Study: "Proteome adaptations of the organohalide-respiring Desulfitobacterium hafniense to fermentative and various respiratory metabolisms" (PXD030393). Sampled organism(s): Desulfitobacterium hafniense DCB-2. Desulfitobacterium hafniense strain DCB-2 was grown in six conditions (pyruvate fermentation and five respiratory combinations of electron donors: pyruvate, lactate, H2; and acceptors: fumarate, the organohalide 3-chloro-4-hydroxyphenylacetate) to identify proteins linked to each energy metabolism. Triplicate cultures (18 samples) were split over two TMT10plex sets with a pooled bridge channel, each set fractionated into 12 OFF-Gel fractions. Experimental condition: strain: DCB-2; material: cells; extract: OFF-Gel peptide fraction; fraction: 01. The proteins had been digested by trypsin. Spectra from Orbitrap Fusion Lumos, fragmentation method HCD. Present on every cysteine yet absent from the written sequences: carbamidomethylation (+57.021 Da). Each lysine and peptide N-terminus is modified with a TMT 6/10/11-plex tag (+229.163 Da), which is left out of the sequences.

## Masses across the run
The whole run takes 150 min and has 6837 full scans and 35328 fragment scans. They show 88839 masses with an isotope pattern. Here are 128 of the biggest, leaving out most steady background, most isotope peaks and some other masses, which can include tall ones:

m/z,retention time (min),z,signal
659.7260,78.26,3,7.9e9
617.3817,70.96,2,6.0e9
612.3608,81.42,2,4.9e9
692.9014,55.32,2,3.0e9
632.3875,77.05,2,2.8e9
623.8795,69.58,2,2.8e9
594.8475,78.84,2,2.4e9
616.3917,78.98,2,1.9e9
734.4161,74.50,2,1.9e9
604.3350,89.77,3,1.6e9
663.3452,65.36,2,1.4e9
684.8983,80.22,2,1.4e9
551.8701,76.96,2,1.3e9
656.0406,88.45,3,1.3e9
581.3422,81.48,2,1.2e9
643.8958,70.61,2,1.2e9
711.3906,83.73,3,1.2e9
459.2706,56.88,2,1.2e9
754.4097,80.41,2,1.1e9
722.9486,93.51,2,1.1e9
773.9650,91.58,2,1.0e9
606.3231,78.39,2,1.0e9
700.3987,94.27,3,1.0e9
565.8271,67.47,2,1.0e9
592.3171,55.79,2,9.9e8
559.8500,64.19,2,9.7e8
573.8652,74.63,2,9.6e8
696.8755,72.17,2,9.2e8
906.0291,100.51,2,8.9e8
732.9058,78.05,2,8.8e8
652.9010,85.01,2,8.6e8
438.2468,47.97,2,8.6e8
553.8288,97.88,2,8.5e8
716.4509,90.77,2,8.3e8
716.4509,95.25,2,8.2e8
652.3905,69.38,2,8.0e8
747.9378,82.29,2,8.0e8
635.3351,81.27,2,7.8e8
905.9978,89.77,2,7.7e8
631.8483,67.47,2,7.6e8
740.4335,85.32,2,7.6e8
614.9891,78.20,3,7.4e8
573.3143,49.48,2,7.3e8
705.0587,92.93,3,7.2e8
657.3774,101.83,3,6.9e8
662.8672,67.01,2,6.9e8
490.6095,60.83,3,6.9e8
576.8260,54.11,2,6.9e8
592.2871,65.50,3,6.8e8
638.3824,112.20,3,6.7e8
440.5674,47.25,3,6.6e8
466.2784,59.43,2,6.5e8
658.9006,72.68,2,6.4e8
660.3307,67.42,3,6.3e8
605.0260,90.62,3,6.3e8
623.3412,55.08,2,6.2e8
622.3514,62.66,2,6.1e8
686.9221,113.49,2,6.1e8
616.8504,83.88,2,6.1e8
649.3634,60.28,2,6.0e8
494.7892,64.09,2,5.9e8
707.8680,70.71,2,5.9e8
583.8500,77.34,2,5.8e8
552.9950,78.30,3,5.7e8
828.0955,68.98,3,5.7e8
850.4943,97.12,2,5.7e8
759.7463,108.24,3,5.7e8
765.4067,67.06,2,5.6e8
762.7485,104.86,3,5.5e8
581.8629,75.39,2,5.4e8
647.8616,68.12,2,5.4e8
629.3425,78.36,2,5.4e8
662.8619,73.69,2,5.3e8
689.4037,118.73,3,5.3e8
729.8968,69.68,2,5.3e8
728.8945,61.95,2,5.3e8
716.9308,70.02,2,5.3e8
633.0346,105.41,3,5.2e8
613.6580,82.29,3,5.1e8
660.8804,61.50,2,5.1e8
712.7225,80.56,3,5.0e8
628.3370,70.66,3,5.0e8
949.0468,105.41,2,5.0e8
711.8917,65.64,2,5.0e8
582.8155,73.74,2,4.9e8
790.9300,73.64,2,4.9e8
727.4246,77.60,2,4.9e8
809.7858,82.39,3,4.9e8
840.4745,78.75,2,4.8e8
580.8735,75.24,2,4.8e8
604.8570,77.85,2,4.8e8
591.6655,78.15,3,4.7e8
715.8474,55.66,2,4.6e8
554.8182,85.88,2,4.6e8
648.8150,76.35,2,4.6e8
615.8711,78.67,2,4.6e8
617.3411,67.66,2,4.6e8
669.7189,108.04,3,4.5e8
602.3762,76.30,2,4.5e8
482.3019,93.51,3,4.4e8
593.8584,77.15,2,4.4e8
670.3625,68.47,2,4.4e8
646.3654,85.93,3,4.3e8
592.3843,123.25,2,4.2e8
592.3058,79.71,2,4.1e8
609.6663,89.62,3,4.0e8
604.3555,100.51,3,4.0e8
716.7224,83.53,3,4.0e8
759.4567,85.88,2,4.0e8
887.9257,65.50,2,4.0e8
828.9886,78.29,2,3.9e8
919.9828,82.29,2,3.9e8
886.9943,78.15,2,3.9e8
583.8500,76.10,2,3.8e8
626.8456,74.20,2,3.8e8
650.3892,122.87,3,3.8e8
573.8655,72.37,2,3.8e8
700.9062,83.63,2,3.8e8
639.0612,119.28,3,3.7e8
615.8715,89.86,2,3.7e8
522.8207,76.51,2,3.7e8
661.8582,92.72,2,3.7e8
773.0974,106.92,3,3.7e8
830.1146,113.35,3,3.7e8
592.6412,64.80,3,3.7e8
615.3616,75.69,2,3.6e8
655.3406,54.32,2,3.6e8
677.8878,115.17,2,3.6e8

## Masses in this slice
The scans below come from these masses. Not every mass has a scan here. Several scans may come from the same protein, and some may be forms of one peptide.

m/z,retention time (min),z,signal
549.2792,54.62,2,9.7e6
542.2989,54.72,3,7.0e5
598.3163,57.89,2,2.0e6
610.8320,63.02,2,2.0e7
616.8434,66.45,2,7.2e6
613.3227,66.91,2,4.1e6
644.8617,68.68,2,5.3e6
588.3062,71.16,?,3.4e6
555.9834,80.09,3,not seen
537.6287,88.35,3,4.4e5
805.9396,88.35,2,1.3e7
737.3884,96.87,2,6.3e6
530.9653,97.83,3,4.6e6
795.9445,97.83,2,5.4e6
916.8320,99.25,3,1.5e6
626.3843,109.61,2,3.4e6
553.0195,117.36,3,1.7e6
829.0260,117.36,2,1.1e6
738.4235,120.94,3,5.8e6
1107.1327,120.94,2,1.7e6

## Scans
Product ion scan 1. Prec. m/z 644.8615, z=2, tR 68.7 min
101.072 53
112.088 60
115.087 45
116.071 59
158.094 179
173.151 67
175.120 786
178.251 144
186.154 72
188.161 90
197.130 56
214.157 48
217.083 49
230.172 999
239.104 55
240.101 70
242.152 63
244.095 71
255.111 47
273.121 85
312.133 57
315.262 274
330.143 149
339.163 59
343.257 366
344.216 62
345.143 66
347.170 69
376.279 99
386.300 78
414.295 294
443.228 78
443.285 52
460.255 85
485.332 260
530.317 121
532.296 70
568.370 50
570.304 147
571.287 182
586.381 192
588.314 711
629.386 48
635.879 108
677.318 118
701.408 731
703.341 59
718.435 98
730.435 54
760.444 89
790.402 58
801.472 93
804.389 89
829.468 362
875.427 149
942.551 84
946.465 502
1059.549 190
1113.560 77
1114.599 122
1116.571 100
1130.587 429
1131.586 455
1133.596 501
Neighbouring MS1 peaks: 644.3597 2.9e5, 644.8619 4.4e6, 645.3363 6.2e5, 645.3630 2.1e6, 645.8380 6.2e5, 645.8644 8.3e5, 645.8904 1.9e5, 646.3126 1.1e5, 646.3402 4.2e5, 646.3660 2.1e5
Peptide: LAATDQLGDR
Probability correct: 99%
Protein: Phosphodiester glycosidase domain-containing protein (Dhaf_4308, B8FUP3)
Marked peaks:
m/z 101.072: Q immonium
m/z 112.088: R-NH3 immonium
m/z 158.094: y1-NH3
m/z 175.120: y1
m/z 214.157: internal QL-CO
m/z 217.083: internal TD
m/z 230.172: intact tag
m/z 242.152: internal QL
m/z 244.095: internal DQ
m/z 273.121: y2-NH3
m/z 315.262: a1
m/z 330.143: y3-NH3
m/z 343.257: b1
m/z 345.143: internal TDQ
m/z 347.170: y3
m/z 386.300: a2
m/z 414.295: b2
m/z 443.228: y4-NH3
m/z 460.255: y4
m/z 485.332: b3
m/z 568.370: b4-H2O
m/z 570.304: y5-H2O
m/z 571.287: y5-NH3
m/z 586.381: b4
m/z 588.314: y5
m/z 701.408: b5
m/z 703.341: y6
m/z 801.472: a6
m/z 804.389: y7
m/z 829.468: b6
m/z 875.427: y8
m/z 942.551: b7
m/z 946.465: y9
m/z 1114.599: b9

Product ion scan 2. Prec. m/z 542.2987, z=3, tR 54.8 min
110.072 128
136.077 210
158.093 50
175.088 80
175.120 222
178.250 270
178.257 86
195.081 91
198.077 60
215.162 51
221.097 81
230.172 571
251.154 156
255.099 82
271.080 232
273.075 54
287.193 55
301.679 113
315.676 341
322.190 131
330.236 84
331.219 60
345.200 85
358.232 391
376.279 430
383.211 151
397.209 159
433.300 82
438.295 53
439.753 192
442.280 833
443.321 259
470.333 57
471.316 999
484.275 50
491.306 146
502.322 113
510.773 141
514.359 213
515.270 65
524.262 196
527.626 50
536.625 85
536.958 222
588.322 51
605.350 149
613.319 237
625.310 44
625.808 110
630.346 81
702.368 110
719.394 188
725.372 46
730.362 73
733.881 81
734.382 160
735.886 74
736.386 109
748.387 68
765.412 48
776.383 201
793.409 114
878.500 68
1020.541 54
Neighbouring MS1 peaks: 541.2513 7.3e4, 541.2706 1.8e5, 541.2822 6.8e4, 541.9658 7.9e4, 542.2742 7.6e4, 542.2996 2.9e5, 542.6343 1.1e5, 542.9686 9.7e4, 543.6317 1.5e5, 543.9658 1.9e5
Peptide: RDEYINNDK
Probability correct: 99%
Protein: DEAD/DEAH box helicase domain protein (Dhaf_0631, B8FV51)
Marked peaks:
m/z 136.077: Y immonium
m/z 230.172: intact tag
m/z 251.154: b2++
m/z 315.676: b3++
m/z 376.279: y1
m/z 397.209: b4++
m/z 484.275: b2-NH3
m/z 491.306: y2
m/z 510.773: b6++
m/z 536.625: prec-NH3+++
m/z 588.322: y3-NH3
m/z 605.350: y3
m/z 613.319: b3-NH3
m/z 625.310: b8++
m/z 630.346: b3
m/z 702.368: y4-NH3
m/z 719.394: y4
m/z 765.412: a4
m/z 776.383: b4-NH3
m/z 793.409: b4
m/z 1020.541: b6

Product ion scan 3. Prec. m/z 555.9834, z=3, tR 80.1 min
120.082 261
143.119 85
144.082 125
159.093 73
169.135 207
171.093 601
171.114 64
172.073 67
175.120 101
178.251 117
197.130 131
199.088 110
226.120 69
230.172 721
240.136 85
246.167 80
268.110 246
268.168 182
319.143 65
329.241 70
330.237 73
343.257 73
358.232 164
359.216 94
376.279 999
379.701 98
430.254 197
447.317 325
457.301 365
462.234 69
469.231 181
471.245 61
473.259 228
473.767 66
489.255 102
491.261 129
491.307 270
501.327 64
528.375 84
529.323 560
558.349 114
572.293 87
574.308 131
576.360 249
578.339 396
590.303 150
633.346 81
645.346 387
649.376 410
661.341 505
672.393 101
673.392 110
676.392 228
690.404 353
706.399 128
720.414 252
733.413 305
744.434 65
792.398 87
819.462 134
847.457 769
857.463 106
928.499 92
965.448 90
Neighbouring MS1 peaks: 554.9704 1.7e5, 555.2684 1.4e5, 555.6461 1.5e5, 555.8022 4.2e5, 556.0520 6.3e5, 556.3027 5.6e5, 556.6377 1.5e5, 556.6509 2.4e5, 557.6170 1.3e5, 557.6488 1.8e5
Peptide: EAVFGNVAASDK
Probability correct: 99%
Protein: DEAD/DEAH box helicase domain protein (Dhaf_0631, B8FV51)
Marked peaks:
m/z 120.082: F immonium
m/z 143.119: internal AV-CO
m/z 171.114: internal AV
m/z 172.073: internal GN
m/z 230.172: intact tag
m/z 319.143: internal FGN
m/z 359.216: b1
m/z 376.279: y1
m/z 430.254: b2
m/z 491.307: y2
m/z 501.327: a3
m/z 529.323: b3
m/z 578.339: y3
m/z 649.376: y4
m/z 676.392: b4
m/z 720.414: y5
m/z 733.413: b5
m/z 819.462: a6
m/z 847.457: b6

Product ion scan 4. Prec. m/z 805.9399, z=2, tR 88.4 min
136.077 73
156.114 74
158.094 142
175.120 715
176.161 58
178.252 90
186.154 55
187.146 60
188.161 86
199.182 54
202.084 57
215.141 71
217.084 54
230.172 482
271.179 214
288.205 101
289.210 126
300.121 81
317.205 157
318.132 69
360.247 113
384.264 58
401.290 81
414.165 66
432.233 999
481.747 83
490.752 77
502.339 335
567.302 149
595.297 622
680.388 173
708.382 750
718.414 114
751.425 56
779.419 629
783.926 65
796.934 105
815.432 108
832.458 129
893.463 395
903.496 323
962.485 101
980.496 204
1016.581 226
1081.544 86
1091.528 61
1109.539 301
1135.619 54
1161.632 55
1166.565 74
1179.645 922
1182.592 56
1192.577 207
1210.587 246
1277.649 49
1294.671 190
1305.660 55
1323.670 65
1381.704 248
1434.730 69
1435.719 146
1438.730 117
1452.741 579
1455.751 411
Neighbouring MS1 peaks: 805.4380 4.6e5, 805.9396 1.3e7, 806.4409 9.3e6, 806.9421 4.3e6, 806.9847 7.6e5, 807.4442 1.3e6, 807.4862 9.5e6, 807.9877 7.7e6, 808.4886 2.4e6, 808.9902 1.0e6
Peptide: SDYLANSETLLR
Probability correct: 99%
Protein: DEAD/DEAH box helicase domain protein (Dhaf_0631, B8FV51)
Marked peaks:
m/z 136.077: Y immonium
m/z 158.094: y1-NH3
m/z 175.120: y1
m/z 187.146: internal TL-CO
m/z 202.084: internal NS
m/z 215.141: internal TL
m/z 217.084: internal SE
m/z 230.172: intact tag
m/z 271.179: y2-NH3
m/z 288.205: y2
m/z 289.210: a1
m/z 300.121: internal SET-H2O
m/z 317.205: b1
m/z 318.132: internal SET
m/z 384.264: y3-NH3
m/z 401.290: y3
m/z 432.233: b2
m/z 502.339: y4
m/z 567.302: a3
m/z 595.297: b3
m/z 680.388: a4
m/z 708.382: b4
m/z 718.414: y6
m/z 751.425: a5
m/z 779.419: b5
m/z 796.934: prec-H2O++
m/z 815.432: y7-NH3
m/z 832.458: y7
m/z 893.463: b6
m/z 903.496: y8
m/z 962.485: b7-H2O
m/z 980.496: b7
m/z 1016.581: y9
m/z 1081.544: a8
m/z 1091.528: b8-H2O
m/z 1109.539: b8
m/z 1161.632: y10-H2O
m/z 1179.645: y10
m/z 1182.592: a9
m/z 1192.577: b9-H2O
m/z 1210.587: b9
m/z 1277.649: y11-NH3
m/z 1294.671: y11
m/z 1305.660: b10-H2O
m/z 1323.670: b10

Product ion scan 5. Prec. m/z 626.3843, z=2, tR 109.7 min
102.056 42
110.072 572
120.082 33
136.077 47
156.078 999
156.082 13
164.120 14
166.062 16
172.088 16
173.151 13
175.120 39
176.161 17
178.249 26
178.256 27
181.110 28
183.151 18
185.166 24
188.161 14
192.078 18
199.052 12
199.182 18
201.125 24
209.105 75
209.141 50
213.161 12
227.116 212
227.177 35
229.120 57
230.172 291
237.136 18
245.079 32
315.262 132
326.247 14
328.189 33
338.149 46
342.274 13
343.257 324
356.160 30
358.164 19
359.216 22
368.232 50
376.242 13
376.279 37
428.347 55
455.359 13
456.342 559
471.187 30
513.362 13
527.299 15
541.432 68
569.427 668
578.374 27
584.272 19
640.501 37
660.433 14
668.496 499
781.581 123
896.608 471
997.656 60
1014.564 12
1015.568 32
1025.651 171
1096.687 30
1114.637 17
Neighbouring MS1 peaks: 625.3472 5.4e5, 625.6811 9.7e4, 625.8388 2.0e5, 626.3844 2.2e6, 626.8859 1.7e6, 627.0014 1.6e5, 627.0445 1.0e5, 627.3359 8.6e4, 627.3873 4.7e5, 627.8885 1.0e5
Peptide: LLIVLDEAH
Probability correct: 99%
Protein: DEAD/DEAH box helicase domain protein (Dhaf_0631, B8FV51)
Marked peaks:
m/z 102.056: E immonium
m/z 110.072: H immonium
m/z 156.078: y1
m/z 185.166: internal IV-CO
m/z 199.182: internal LI-CO
m/z 201.125: internal LD-CO
m/z 209.105: y2-H2O
m/z 213.161: internal IV
m/z 227.116: y2
m/z 227.177: internal LI
m/z 229.120: internal LD
m/z 230.172: intact tag
m/z 245.079: internal DE
m/z 315.262: a1
m/z 326.247: internal LIV
m/z 328.189: internal VLD
m/z 338.149: y3-H2O
m/z 343.257: b1
m/z 356.160: y3
m/z 358.164: internal LDE
m/z 428.347: a2
m/z 456.342: b2
m/z 471.187: y4
m/z 541.432: a3
m/z 569.427: b3
m/z 584.272: y5
m/z 640.501: a4
m/z 668.496: b4
m/z 781.581: b5
m/z 896.608: b6
m/z 997.656: a7
m/z 1025.651: b7
m/z 1096.687: b8

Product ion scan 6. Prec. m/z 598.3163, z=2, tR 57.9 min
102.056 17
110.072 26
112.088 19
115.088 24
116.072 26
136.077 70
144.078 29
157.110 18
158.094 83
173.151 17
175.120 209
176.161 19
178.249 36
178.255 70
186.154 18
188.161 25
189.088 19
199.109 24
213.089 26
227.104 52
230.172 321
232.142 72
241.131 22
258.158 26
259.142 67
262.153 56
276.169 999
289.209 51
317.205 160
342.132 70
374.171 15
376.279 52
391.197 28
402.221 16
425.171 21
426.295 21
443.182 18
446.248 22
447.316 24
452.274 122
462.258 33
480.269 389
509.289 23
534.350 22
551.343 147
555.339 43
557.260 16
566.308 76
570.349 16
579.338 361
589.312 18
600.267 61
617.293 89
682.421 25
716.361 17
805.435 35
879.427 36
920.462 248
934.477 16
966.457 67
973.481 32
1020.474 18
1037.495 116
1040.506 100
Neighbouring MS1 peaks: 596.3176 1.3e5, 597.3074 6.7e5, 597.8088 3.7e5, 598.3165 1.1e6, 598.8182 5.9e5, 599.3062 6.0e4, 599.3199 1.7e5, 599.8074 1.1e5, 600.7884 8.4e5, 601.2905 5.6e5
Peptide: SYVPEDTR
Probability correct: 99%
Protein: DEAD/DEAH box helicase domain protein (Dhaf_0631, B8FV51)
Marked peaks:
m/z 102.056: E immonium
m/z 112.088: R-NH3 immonium
m/z 136.077: Y immonium
m/z 157.110: y1-H2O
m/z 158.094: y1-NH3
m/z 175.120: y1
m/z 199.109: internal PE-CO
m/z 227.104: internal PE
m/z 230.172: intact tag
m/z 258.158: y2-H2O
m/z 259.142: y2-NH3
m/z 276.169: y2
m/z 289.209: a1
m/z 317.205: b1
m/z 342.132: internal PED
m/z 374.171: y3-NH3
m/z 391.197: y3
m/z 443.182: internal PEDT
m/z 452.274: a2
m/z 462.258: b2-H2O
m/z 480.269: b2
m/z 551.343: a3
m/z 579.338: b3
m/z 589.312: prec-H2O++
m/z 600.267: y5-NH3
m/z 617.293: y5
m/z 716.361: y6
m/z 805.435: b5
m/z 879.427: y7
m/z 920.462: b6

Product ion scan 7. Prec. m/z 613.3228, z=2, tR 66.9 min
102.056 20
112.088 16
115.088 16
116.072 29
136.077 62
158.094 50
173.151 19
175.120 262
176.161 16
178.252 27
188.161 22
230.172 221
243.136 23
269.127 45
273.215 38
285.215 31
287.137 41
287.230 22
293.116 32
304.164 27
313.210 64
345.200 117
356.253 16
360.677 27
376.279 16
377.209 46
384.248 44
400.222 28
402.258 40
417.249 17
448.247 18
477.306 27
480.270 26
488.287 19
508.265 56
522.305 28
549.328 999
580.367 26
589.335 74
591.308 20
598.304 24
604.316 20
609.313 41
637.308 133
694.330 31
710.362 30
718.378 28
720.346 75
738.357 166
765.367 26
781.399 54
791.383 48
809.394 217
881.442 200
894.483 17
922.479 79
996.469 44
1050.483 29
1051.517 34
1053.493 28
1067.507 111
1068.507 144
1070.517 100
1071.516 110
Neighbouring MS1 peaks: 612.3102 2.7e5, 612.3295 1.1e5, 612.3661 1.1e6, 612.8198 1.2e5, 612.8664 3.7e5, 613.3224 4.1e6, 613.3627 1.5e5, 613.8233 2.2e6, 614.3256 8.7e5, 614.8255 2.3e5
Peptide: DYETALER
Probability correct: 99%
Protein: ABC transporter related (Dhaf_3220, B8G1I7)
Marked peaks:
m/z 102.056: E immonium
m/z 112.088: R-NH3 immonium
m/z 136.077: Y immonium
m/z 158.094: y1-NH3
m/z 175.120: y1
m/z 230.172: intact tag
m/z 243.136: internal LE
m/z 287.137: y2-NH3
m/z 293.116: internal YE
m/z 304.164: y2
m/z 345.200: b1
m/z 400.222: y3-NH3
m/z 417.249: y3
m/z 480.270: a2
m/z 488.287: y4
m/z 508.265: b2
m/z 589.335: y5
m/z 604.316: prec-H2O++
m/z 609.313: a3
m/z 637.308: b3
m/z 710.362: a4
m/z 718.378: y6
m/z 720.346: b4-H2O
m/z 738.357: b4
m/z 781.399: a5
m/z 791.383: b5-H2O
m/z 809.394: b5
m/z 881.442: y7
m/z 894.483: a6
m/z 922.479: b6
m/z 1051.517: b7

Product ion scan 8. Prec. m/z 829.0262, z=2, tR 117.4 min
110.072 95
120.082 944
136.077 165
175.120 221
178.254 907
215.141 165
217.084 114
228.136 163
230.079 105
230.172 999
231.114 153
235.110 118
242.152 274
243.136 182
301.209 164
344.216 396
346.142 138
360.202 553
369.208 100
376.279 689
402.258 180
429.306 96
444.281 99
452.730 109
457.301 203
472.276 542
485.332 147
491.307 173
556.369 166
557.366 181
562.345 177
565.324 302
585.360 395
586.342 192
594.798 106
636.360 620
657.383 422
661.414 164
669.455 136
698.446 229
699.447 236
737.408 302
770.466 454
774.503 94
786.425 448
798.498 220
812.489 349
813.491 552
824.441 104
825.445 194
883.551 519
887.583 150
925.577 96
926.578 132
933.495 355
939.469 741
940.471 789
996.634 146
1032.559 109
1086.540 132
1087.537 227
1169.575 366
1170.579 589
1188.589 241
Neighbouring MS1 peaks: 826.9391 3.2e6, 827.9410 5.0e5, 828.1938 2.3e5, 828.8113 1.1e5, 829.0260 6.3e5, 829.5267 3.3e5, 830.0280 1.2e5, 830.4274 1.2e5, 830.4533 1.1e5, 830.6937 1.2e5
Peptide: NLEALLIVADK
Probability correct: 99%
Protein: ATP-dependent protease subunit HslV (hslV, B8FRG9)
Marked peaks:
m/z 230.172: intact tag
m/z 344.216: b1
m/z 376.279: y1
m/z 429.306: a2
m/z 457.301: b2
m/z 491.307: y2
m/z 562.345: y3
m/z 586.342: b3
m/z 657.383: b4
m/z 661.414: y4
m/z 770.466: b5
m/z 774.503: y5
m/z 883.551: b6
m/z 887.583: y6
m/z 996.634: b7

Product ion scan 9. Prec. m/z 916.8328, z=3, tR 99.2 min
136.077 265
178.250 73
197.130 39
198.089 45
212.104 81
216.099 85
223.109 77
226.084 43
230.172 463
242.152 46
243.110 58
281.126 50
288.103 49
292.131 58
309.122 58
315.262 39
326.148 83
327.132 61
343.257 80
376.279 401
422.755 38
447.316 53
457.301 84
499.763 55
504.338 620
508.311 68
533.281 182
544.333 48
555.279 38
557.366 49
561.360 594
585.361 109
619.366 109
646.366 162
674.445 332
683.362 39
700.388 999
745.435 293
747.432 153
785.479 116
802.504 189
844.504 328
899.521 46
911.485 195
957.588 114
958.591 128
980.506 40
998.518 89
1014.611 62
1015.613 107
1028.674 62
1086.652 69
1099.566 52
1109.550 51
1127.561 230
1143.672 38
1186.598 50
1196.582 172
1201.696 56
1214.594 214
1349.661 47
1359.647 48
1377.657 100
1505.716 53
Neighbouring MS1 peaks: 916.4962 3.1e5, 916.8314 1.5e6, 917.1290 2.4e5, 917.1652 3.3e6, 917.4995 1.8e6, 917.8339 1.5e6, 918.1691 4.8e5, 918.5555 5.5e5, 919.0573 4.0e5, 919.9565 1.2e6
Peptide: LNQDPNSESYQNTLLQLGQK
Probability correct: 99%
Protein: ABC transporter related (Dhaf_3220, B8G1I7)
Marked peaks:
m/z 136.077: Y immonium
m/z 198.089: internal NT-H2O
m/z 212.104: internal PN
m/z 216.099: internal NT
m/z 230.172: intact tag
m/z 242.152: internal LQ
m/z 243.110: internal NQ
m/z 292.131: internal YQ
m/z 315.262: a1
m/z 327.132: internal DPN
m/z 343.257: b1
m/z 376.279: y1
m/z 457.301: b2
m/z 504.338: y2
m/z 544.333: y3-NH3
m/z 557.366: a3
m/z 561.360: y3
m/z 585.361: b3
m/z 674.445: y4
m/z 683.362: b4-NH3
m/z 700.388: b4
m/z 785.479: y5-NH3
m/z 802.504: y5
m/z 911.485: b6
m/z 980.506: b7-H2O
m/z 998.518: b7
m/z 1028.674: y7
m/z 1099.566: a8
m/z 1109.550: b8-H2O
m/z 1127.561: b8
m/z 1186.598: a9
m/z 1196.582: b9-H2O
m/z 1214.594: b9
m/z 1349.661: a10
m/z 1359.647: b10-H2O
m/z 1377.657: b10
m/z 1505.716: b11

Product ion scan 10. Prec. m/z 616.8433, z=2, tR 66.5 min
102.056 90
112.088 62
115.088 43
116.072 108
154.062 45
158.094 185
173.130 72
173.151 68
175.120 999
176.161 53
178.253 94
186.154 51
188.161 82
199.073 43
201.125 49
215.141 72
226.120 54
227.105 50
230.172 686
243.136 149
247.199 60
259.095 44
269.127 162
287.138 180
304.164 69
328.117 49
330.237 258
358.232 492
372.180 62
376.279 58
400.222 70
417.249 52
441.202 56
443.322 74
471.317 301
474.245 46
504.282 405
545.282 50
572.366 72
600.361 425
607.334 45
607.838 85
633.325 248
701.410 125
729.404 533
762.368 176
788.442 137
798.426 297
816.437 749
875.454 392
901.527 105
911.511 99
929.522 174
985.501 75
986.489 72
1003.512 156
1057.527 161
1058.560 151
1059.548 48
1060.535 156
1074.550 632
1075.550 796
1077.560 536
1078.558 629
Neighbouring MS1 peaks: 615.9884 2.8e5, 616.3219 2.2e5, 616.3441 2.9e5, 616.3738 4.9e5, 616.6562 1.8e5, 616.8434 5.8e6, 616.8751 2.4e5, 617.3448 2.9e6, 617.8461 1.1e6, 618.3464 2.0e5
Peptide: QLEESLER
Probability correct: 99%
Protein: ABC transporter related (Dhaf_3220, B8G1I7)
Marked peaks:
m/z 102.056: E immonium
m/z 112.088: R-NH3 immonium
m/z 158.094: y1-NH3
m/z 173.130: internal SL-CO
m/z 175.120: y1
m/z 201.125: internal SL
m/z 215.141: internal LE-CO
m/z 230.172: intact tag
m/z 243.136: internal LE
m/z 259.095: internal EE
m/z 287.138: y2-NH3
m/z 304.164: y2
m/z 330.237: a1
m/z 358.232: b1
m/z 372.180: internal LEE
m/z 400.222: y3-NH3
m/z 417.249: y3
m/z 443.322: a2
m/z 471.317: b2
m/z 504.282: y4
m/z 572.366: a3
m/z 600.361: b3
m/z 607.838: prec-H2O++
m/z 633.325: y5
m/z 701.410: a4
m/z 729.404: b4
m/z 762.368: y6
m/z 788.442: a5
m/z 798.426: b5-H2O
m/z 816.437: b5
m/z 875.454: y7
m/z 901.527: a6
m/z 911.511: b6-H2O
m/z 929.522: b6
m/z 1058.560: b7

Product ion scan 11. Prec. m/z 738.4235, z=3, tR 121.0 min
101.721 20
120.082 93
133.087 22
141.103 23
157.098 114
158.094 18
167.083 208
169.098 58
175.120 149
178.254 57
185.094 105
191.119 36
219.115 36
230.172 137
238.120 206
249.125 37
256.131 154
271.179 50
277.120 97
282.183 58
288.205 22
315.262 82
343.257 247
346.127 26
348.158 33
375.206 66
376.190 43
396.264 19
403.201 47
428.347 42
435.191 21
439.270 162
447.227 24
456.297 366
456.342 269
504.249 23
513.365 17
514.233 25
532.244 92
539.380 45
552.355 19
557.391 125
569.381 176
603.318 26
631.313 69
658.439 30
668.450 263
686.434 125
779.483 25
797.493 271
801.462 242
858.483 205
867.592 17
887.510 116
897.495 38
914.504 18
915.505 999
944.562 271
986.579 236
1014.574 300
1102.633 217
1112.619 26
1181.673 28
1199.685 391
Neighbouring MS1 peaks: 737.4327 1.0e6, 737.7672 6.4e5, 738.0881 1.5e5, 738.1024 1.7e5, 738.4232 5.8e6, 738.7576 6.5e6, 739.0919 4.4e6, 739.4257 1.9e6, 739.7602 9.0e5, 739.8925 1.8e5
Peptide: LITEDGGVPSAFEVIPALR
Probability correct: 99%
Protein: DEAD/DEAH box helicase domain protein (Dhaf_0631, B8FV51)
Marked peaks:
m/z 120.082: F immonium
m/z 141.103: internal PA-CO
m/z 157.098: internal GV
m/z 158.094: y1-NH3
m/z 167.083: internal PS-H2O
m/z 169.098: internal PA
m/z 175.120: y1
m/z 185.094: internal PS
m/z 191.119: internal AF-CO
m/z 219.115: internal AF
m/z 230.172: intact tag
m/z 238.120: internal PSA-H2O
m/z 249.125: internal FE-CO
m/z 256.131: internal PSA
m/z 271.179: y2-NH3
m/z 277.120: internal FE
m/z 282.183: internal IPA
m/z 288.205: y2
m/z 315.262: a1
m/z 343.257: b1
m/z 346.127: internal TED
m/z 348.158: internal AFE
m/z 376.190: internal FEV
m/z 403.201: internal PSAF
m/z 428.347: a2
m/z 435.191: internal SAFE
m/z 439.270: y4-NH3
m/z 447.227: internal AFEV
m/z 456.297: y4
m/z 456.342: b2
m/z 532.244: internal PSAFE
m/z 539.380: b3-H2O
m/z 552.355: y5-NH3
m/z 557.391: b3
m/z 569.381: y5
m/z 631.313: internal PSAFEV
m/z 658.439: a4
m/z 668.450: y6
m/z 686.434: b4
m/z 779.483: y7-H2O
m/z 797.493: y7
m/z 801.462: b5
m/z 858.483: b6
m/z 887.510: a7
m/z 897.495: b7-H2O
m/z 915.505: b7
m/z 944.562: y8
m/z 986.579: a8
m/z 1014.574: b8
m/z 1102.633: y10
m/z 1181.673: y11-H2O
m/z 1199.685: y11

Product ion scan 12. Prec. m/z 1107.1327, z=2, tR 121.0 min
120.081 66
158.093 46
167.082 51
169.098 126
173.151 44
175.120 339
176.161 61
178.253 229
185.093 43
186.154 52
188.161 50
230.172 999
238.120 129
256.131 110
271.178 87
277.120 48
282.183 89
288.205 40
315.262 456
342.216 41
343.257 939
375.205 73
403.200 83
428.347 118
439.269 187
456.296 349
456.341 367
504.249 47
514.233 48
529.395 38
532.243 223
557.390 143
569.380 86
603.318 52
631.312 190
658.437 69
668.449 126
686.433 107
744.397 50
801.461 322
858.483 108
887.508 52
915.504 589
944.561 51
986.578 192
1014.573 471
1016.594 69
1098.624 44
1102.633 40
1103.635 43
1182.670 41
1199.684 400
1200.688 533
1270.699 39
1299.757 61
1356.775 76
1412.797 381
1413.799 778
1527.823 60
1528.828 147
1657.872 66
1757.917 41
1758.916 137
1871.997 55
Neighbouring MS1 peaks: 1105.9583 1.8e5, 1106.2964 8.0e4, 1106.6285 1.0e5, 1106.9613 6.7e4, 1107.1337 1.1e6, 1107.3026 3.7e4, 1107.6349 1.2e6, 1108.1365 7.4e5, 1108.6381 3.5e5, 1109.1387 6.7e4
Same neutral mass as scan 11, in a different charge state and at about the same time. Shared peaks include scan 11's y1, y2, y4, y5, y6, y8, y10 and y11.
Peptide: LITEDGGVPSAFEVIPALR
Probability correct: 99%
Protein: DEAD/DEAH box helicase domain protein (Dhaf_0631, B8FV51)
Marked peaks:
m/z 120.081: F immonium
m/z 158.093: y1-NH3
m/z 167.082: internal PS-H2O
m/z 169.098: internal PA
m/z 175.120: y1
m/z 185.093: internal PS
m/z 230.172: intact tag
m/z 238.120: internal PSA-H2O
m/z 256.131: internal PSA
m/z 271.178: y2-NH3
m/z 277.120: internal FE
m/z 282.183: internal IPA
m/z 288.205: y2
m/z 315.262: a1
m/z 342.216: y3-NH3
m/z 343.257: b1
m/z 403.200: internal PSAF
m/z 428.347: a2
m/z 439.269: y4-NH3
m/z 456.296: y4
m/z 456.341: b2
m/z 529.395: a3
m/z 532.243: internal PSAFE
m/z 557.390: b3
m/z 569.380: y5
m/z 631.312: internal PSAFEV
m/z 658.437: a4
m/z 668.449: y6
m/z 686.433: b4
m/z 801.461: b5
m/z 858.483: b6
m/z 887.508: a7
m/z 915.504: b7
m/z 944.561: y8
m/z 986.578: a8
m/z 1014.573: b8
m/z 1098.624: prec-NH3++
m/z 1102.633: y10
m/z 1103.635: y10 isotope
m/z 1199.684: y11
m/z 1200.688: y11 isotope
m/z 1412.797: y14
m/z 1527.823: y15
m/z 1757.917: y17

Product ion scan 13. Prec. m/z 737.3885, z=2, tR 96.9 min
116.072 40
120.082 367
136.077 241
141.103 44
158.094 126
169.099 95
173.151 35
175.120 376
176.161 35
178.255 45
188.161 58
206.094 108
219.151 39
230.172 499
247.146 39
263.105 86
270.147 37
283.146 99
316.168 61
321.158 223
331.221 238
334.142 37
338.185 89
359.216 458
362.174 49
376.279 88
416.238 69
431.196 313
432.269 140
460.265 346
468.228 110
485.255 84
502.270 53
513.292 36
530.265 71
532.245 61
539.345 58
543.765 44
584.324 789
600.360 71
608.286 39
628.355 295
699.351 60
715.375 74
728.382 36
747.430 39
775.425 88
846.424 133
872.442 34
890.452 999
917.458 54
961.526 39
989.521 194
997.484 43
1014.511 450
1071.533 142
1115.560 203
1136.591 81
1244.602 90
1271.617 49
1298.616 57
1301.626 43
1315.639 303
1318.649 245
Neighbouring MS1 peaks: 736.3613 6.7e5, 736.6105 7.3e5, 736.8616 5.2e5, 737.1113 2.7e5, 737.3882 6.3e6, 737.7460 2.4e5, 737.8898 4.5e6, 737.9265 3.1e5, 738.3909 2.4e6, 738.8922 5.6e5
Peptide: ETPAFDVFYR
Probability correct: 99%
Protein: DEAD/DEAH box helicase domain protein (Dhaf_0631, B8FV51)
Marked peaks:
m/z 120.082: F immonium
m/z 136.077: Y immonium
m/z 141.103: internal PA-CO
m/z 158.094: y1-NH3
m/z 169.099: internal PA
m/z 175.120: y1
m/z 219.151: internal VF-CO
m/z 230.172: intact tag
m/z 247.146: internal VF
m/z 263.105: internal FD
m/z 270.147: internal TPA
m/z 316.168: internal PAF
m/z 321.158: y2-NH3
m/z 331.221: a1
m/z 334.142: internal AFD
m/z 338.185: y2
m/z 359.216: b1
m/z 362.174: internal FDV
m/z 431.196: internal PAFD
m/z 432.269: a2
m/z 460.265: b2
m/z 468.228: y3-NH3
m/z 485.255: y3
m/z 530.265: internal PAFDV
m/z 584.324: y4
m/z 600.360: a4
m/z 628.355: b4
m/z 699.351: y5
m/z 728.382: prec-H2O++
m/z 747.430: a5
m/z 775.425: b5
m/z 846.424: y6
m/z 872.442: b6-H2O
m/z 890.452: b6
m/z 917.458: y7
m/z 961.526: a7
m/z 989.521: b7
m/z 997.484: y8-NH3
m/z 1014.511: y8
m/z 1115.560: y9
m/z 1136.591: b8

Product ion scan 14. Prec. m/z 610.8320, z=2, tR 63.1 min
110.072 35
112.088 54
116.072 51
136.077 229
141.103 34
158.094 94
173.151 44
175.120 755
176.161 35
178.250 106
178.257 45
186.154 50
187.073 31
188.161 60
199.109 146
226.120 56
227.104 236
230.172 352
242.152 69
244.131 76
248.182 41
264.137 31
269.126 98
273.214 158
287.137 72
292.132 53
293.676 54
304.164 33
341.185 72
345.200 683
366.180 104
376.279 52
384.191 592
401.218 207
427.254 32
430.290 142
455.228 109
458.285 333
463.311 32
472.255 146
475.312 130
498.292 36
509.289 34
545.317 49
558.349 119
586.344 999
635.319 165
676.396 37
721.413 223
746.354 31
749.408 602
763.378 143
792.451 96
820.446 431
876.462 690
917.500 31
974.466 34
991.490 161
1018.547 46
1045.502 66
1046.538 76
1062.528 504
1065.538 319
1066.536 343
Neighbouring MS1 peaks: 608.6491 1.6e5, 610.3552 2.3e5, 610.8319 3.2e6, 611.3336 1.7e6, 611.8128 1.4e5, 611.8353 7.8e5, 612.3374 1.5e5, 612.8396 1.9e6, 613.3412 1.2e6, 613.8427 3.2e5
Peptide: DIQYAPER
Probability correct: 99%
Protein: DEAD/DEAH box helicase domain protein (Dhaf_0631, B8FV51)
Marked peaks:
m/z 112.088: R-NH3 immonium
m/z 136.077: Y immonium
m/z 158.094: y1-NH3
m/z 175.120: y1
m/z 199.109: internal PE-CO
m/z 227.104: internal PE
m/z 230.172: intact tag
m/z 242.152: internal IQ
m/z 264.137: internal QY-CO
m/z 287.137: y2-NH3
m/z 292.132: internal QY
m/z 304.164: y2
m/z 345.200: b1
m/z 384.191: y3-NH3
m/z 401.218: y3
m/z 430.290: a2
m/z 455.228: y4-NH3
m/z 458.285: b2
m/z 472.255: y4
m/z 558.349: a3
m/z 586.344: b3
m/z 635.319: y5
m/z 721.413: a4
m/z 746.354: y6-NH3
m/z 749.408: b4
m/z 763.378: y6
m/z 792.451: a5
m/z 820.446: b5
m/z 876.462: y7
m/z 917.500: b6
m/z 1018.547: a7
m/z 1046.538: b7

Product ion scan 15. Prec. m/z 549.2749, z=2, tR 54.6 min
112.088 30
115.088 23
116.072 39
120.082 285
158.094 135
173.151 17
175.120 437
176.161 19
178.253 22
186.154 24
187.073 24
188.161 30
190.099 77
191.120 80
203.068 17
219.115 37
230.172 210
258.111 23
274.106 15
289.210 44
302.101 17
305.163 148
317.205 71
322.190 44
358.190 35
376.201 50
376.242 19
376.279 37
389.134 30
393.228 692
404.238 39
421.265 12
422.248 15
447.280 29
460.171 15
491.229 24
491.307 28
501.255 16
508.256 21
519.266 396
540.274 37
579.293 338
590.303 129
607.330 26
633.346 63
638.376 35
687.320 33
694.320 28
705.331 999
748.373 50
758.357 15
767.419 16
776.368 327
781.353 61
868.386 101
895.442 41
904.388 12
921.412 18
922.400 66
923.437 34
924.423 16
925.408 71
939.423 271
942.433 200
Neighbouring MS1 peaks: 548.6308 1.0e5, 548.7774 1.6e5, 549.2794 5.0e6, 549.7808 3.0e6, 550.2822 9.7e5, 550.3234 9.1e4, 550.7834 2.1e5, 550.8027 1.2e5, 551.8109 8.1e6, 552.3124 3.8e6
Peptide: SSDADAFR
Probability correct: 90%
Protein: DEAD/DEAH box helicase domain protein (Dhaf_0631, B8FV51)
Marked peaks:
m/z 112.088: R-NH3 immonium
m/z 120.082: F immonium
m/z 158.094: y1-NH3
m/z 175.120: y1
m/z 187.073: internal DA
m/z 191.120: internal AF-CO
m/z 203.068: internal SD
m/z 219.115: internal AF
m/z 230.172: intact tag
m/z 258.111: internal ADA
m/z 274.106: internal SDA
m/z 289.210: a1
m/z 302.101: internal DAD
m/z 305.163: y2-NH3
m/z 317.205: b1
m/z 322.190: y2
m/z 376.201: y3-NH3
m/z 376.242: a2
m/z 389.134: internal SDAD
m/z 393.228: y3
m/z 404.238: b2
m/z 491.229: y4-NH3
m/z 501.255: b3-H2O
m/z 508.256: y4
m/z 519.266: b3
m/z 540.274: prec-H2O++
m/z 579.293: y5
m/z 590.303: b4
m/z 687.320: b5-H2O
m/z 694.320: y6
m/z 705.331: b5
m/z 748.373: a6
m/z 758.357: b6-H2O
m/z 776.368: b6
m/z 781.353: y7
m/z 895.442: a7
m/z 923.437: b7

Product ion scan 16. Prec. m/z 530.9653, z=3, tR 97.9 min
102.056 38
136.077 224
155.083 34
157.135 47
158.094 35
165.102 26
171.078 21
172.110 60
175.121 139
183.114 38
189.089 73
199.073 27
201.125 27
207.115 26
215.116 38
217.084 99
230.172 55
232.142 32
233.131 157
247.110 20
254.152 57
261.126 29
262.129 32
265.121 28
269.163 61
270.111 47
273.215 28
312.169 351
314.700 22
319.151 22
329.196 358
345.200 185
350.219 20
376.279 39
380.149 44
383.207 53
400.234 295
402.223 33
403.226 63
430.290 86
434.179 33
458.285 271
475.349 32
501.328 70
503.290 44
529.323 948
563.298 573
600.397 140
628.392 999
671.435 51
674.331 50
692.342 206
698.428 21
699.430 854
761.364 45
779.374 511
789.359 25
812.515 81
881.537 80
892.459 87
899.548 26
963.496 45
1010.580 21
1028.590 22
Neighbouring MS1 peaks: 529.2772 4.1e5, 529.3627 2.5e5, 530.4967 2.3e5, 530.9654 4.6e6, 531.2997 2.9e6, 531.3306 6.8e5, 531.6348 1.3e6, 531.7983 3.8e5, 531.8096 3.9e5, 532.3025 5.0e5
Peptide: DIAVALSEYAPGR
Probability correct: 99%
Protein: DEAD/DEAH box helicase domain protein (Dhaf_0631, B8FV51)
Marked peaks:
m/z 102.056: E immonium
m/z 136.077: Y immonium
m/z 155.083: internal PG
m/z 158.094: y1-NH3
m/z 165.102: y3++
m/z 175.121: y1
m/z 183.114: internal LS-H2O
m/z 189.089: internal SE-CO
m/z 199.073: internal SE-H2O
m/z 201.125: internal LS
m/z 215.116: y2-NH3
m/z 217.084: internal SE
m/z 230.172: intact tag
m/z 232.142: y2
m/z 312.169: y3-NH3
m/z 329.196: y3
m/z 345.200: b1
m/z 380.149: internal SEY
m/z 383.207: y4-NH3
m/z 400.234: y4
m/z 430.290: a2
m/z 458.285: b2
m/z 501.328: a3
m/z 529.323: b3
m/z 563.298: y5
m/z 600.397: a4
m/z 628.392: b4
m/z 671.435: a5
m/z 674.331: y6-H2O
m/z 692.342: y6
m/z 699.430: b5
m/z 761.364: y7-H2O
m/z 779.374: y7
m/z 812.515: b6
m/z 881.537: b7-H2O
m/z 892.459: y8
m/z 899.548: b7
m/z 963.496: y9
m/z 1010.580: b8-H2O
m/z 1028.590: b8

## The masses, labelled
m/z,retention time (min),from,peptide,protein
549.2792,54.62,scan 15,SSDADAFR,DEAD/DEAH box helicase domain protein (B8FV51)
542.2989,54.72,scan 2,RDEYINNDK,DEAD/DEAH box helicase domain protein (B8FV51)
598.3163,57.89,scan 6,SYVPEDTR,DEAD/DEAH box helicase domain protein (B8FV51)
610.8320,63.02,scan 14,DIQYAPER,DEAD/DEAH box helicase domain protein (B8FV51)
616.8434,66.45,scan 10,QLEESLER,ABC transporter related (B8G1I7)
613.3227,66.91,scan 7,DYETALER,ABC transporter related (B8G1I7)
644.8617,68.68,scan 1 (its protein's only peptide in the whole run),LAATDQLGDR,Phosphodiester glycosidase domain-containing protein (B8FUP3) (rests on one peptide)
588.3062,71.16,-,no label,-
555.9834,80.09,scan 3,EAVFGNVAASDK,DEAD/DEAH box helicase domain protein (B8FV51)
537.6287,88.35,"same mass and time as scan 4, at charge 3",SDYLANSETLLR,DEAD/DEAH box helicase domain protein (B8FV51)
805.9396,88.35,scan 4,SDYLANSETLLR,DEAD/DEAH box helicase domain protein (B8FV51)
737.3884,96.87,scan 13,ETPAFDVFYR,DEAD/DEAH box helicase domain protein (B8FV51)
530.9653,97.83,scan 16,DIAVALSEYAPGR,DEAD/DEAH box helicase domain protein (B8FV51)
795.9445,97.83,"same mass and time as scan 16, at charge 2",DIAVALSEYAPGR,DEAD/DEAH box helicase domain protein (B8FV51)
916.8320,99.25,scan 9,LNQDPNSESYQNTLLQLGQK,ABC transporter related (B8G1I7)
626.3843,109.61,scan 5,LLIVLDEAH,DEAD/DEAH box helicase domain protein (B8FV51)
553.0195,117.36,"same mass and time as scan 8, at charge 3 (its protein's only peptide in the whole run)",NLEALLIVADK,hslV (rests on one peptide)
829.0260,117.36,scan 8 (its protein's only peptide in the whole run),NLEALLIVADK,hslV (rests on one peptide)
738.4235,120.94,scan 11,LITEDGGVPSAFEVIPALR,DEAD/DEAH box helicase domain protein (B8FV51)
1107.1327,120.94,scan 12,LITEDGGVPSAFEVIPALR,DEAD/DEAH box helicase domain protein (B8FV51)

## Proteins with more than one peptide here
- Scans 2, 3, 4, 5, 6, 11, 12, 13, 14, 15 and 16: 10 peptides of DEAD/DEAH box helicase domain protein (Dhaf_0631, B8FV51). These scans cover residues 24-35, 332-340, 494-505, 753-760, 1262-1280, 1311-1331, 1436-1443 and 1687-1705 of its 1740 residues.
- Scans 7, 9 and 10: 3 peptides of ABC transporter related (Dhaf_3220, B8G1I7). These scans cover residues 100-127 and 629-636 of its 653 residues.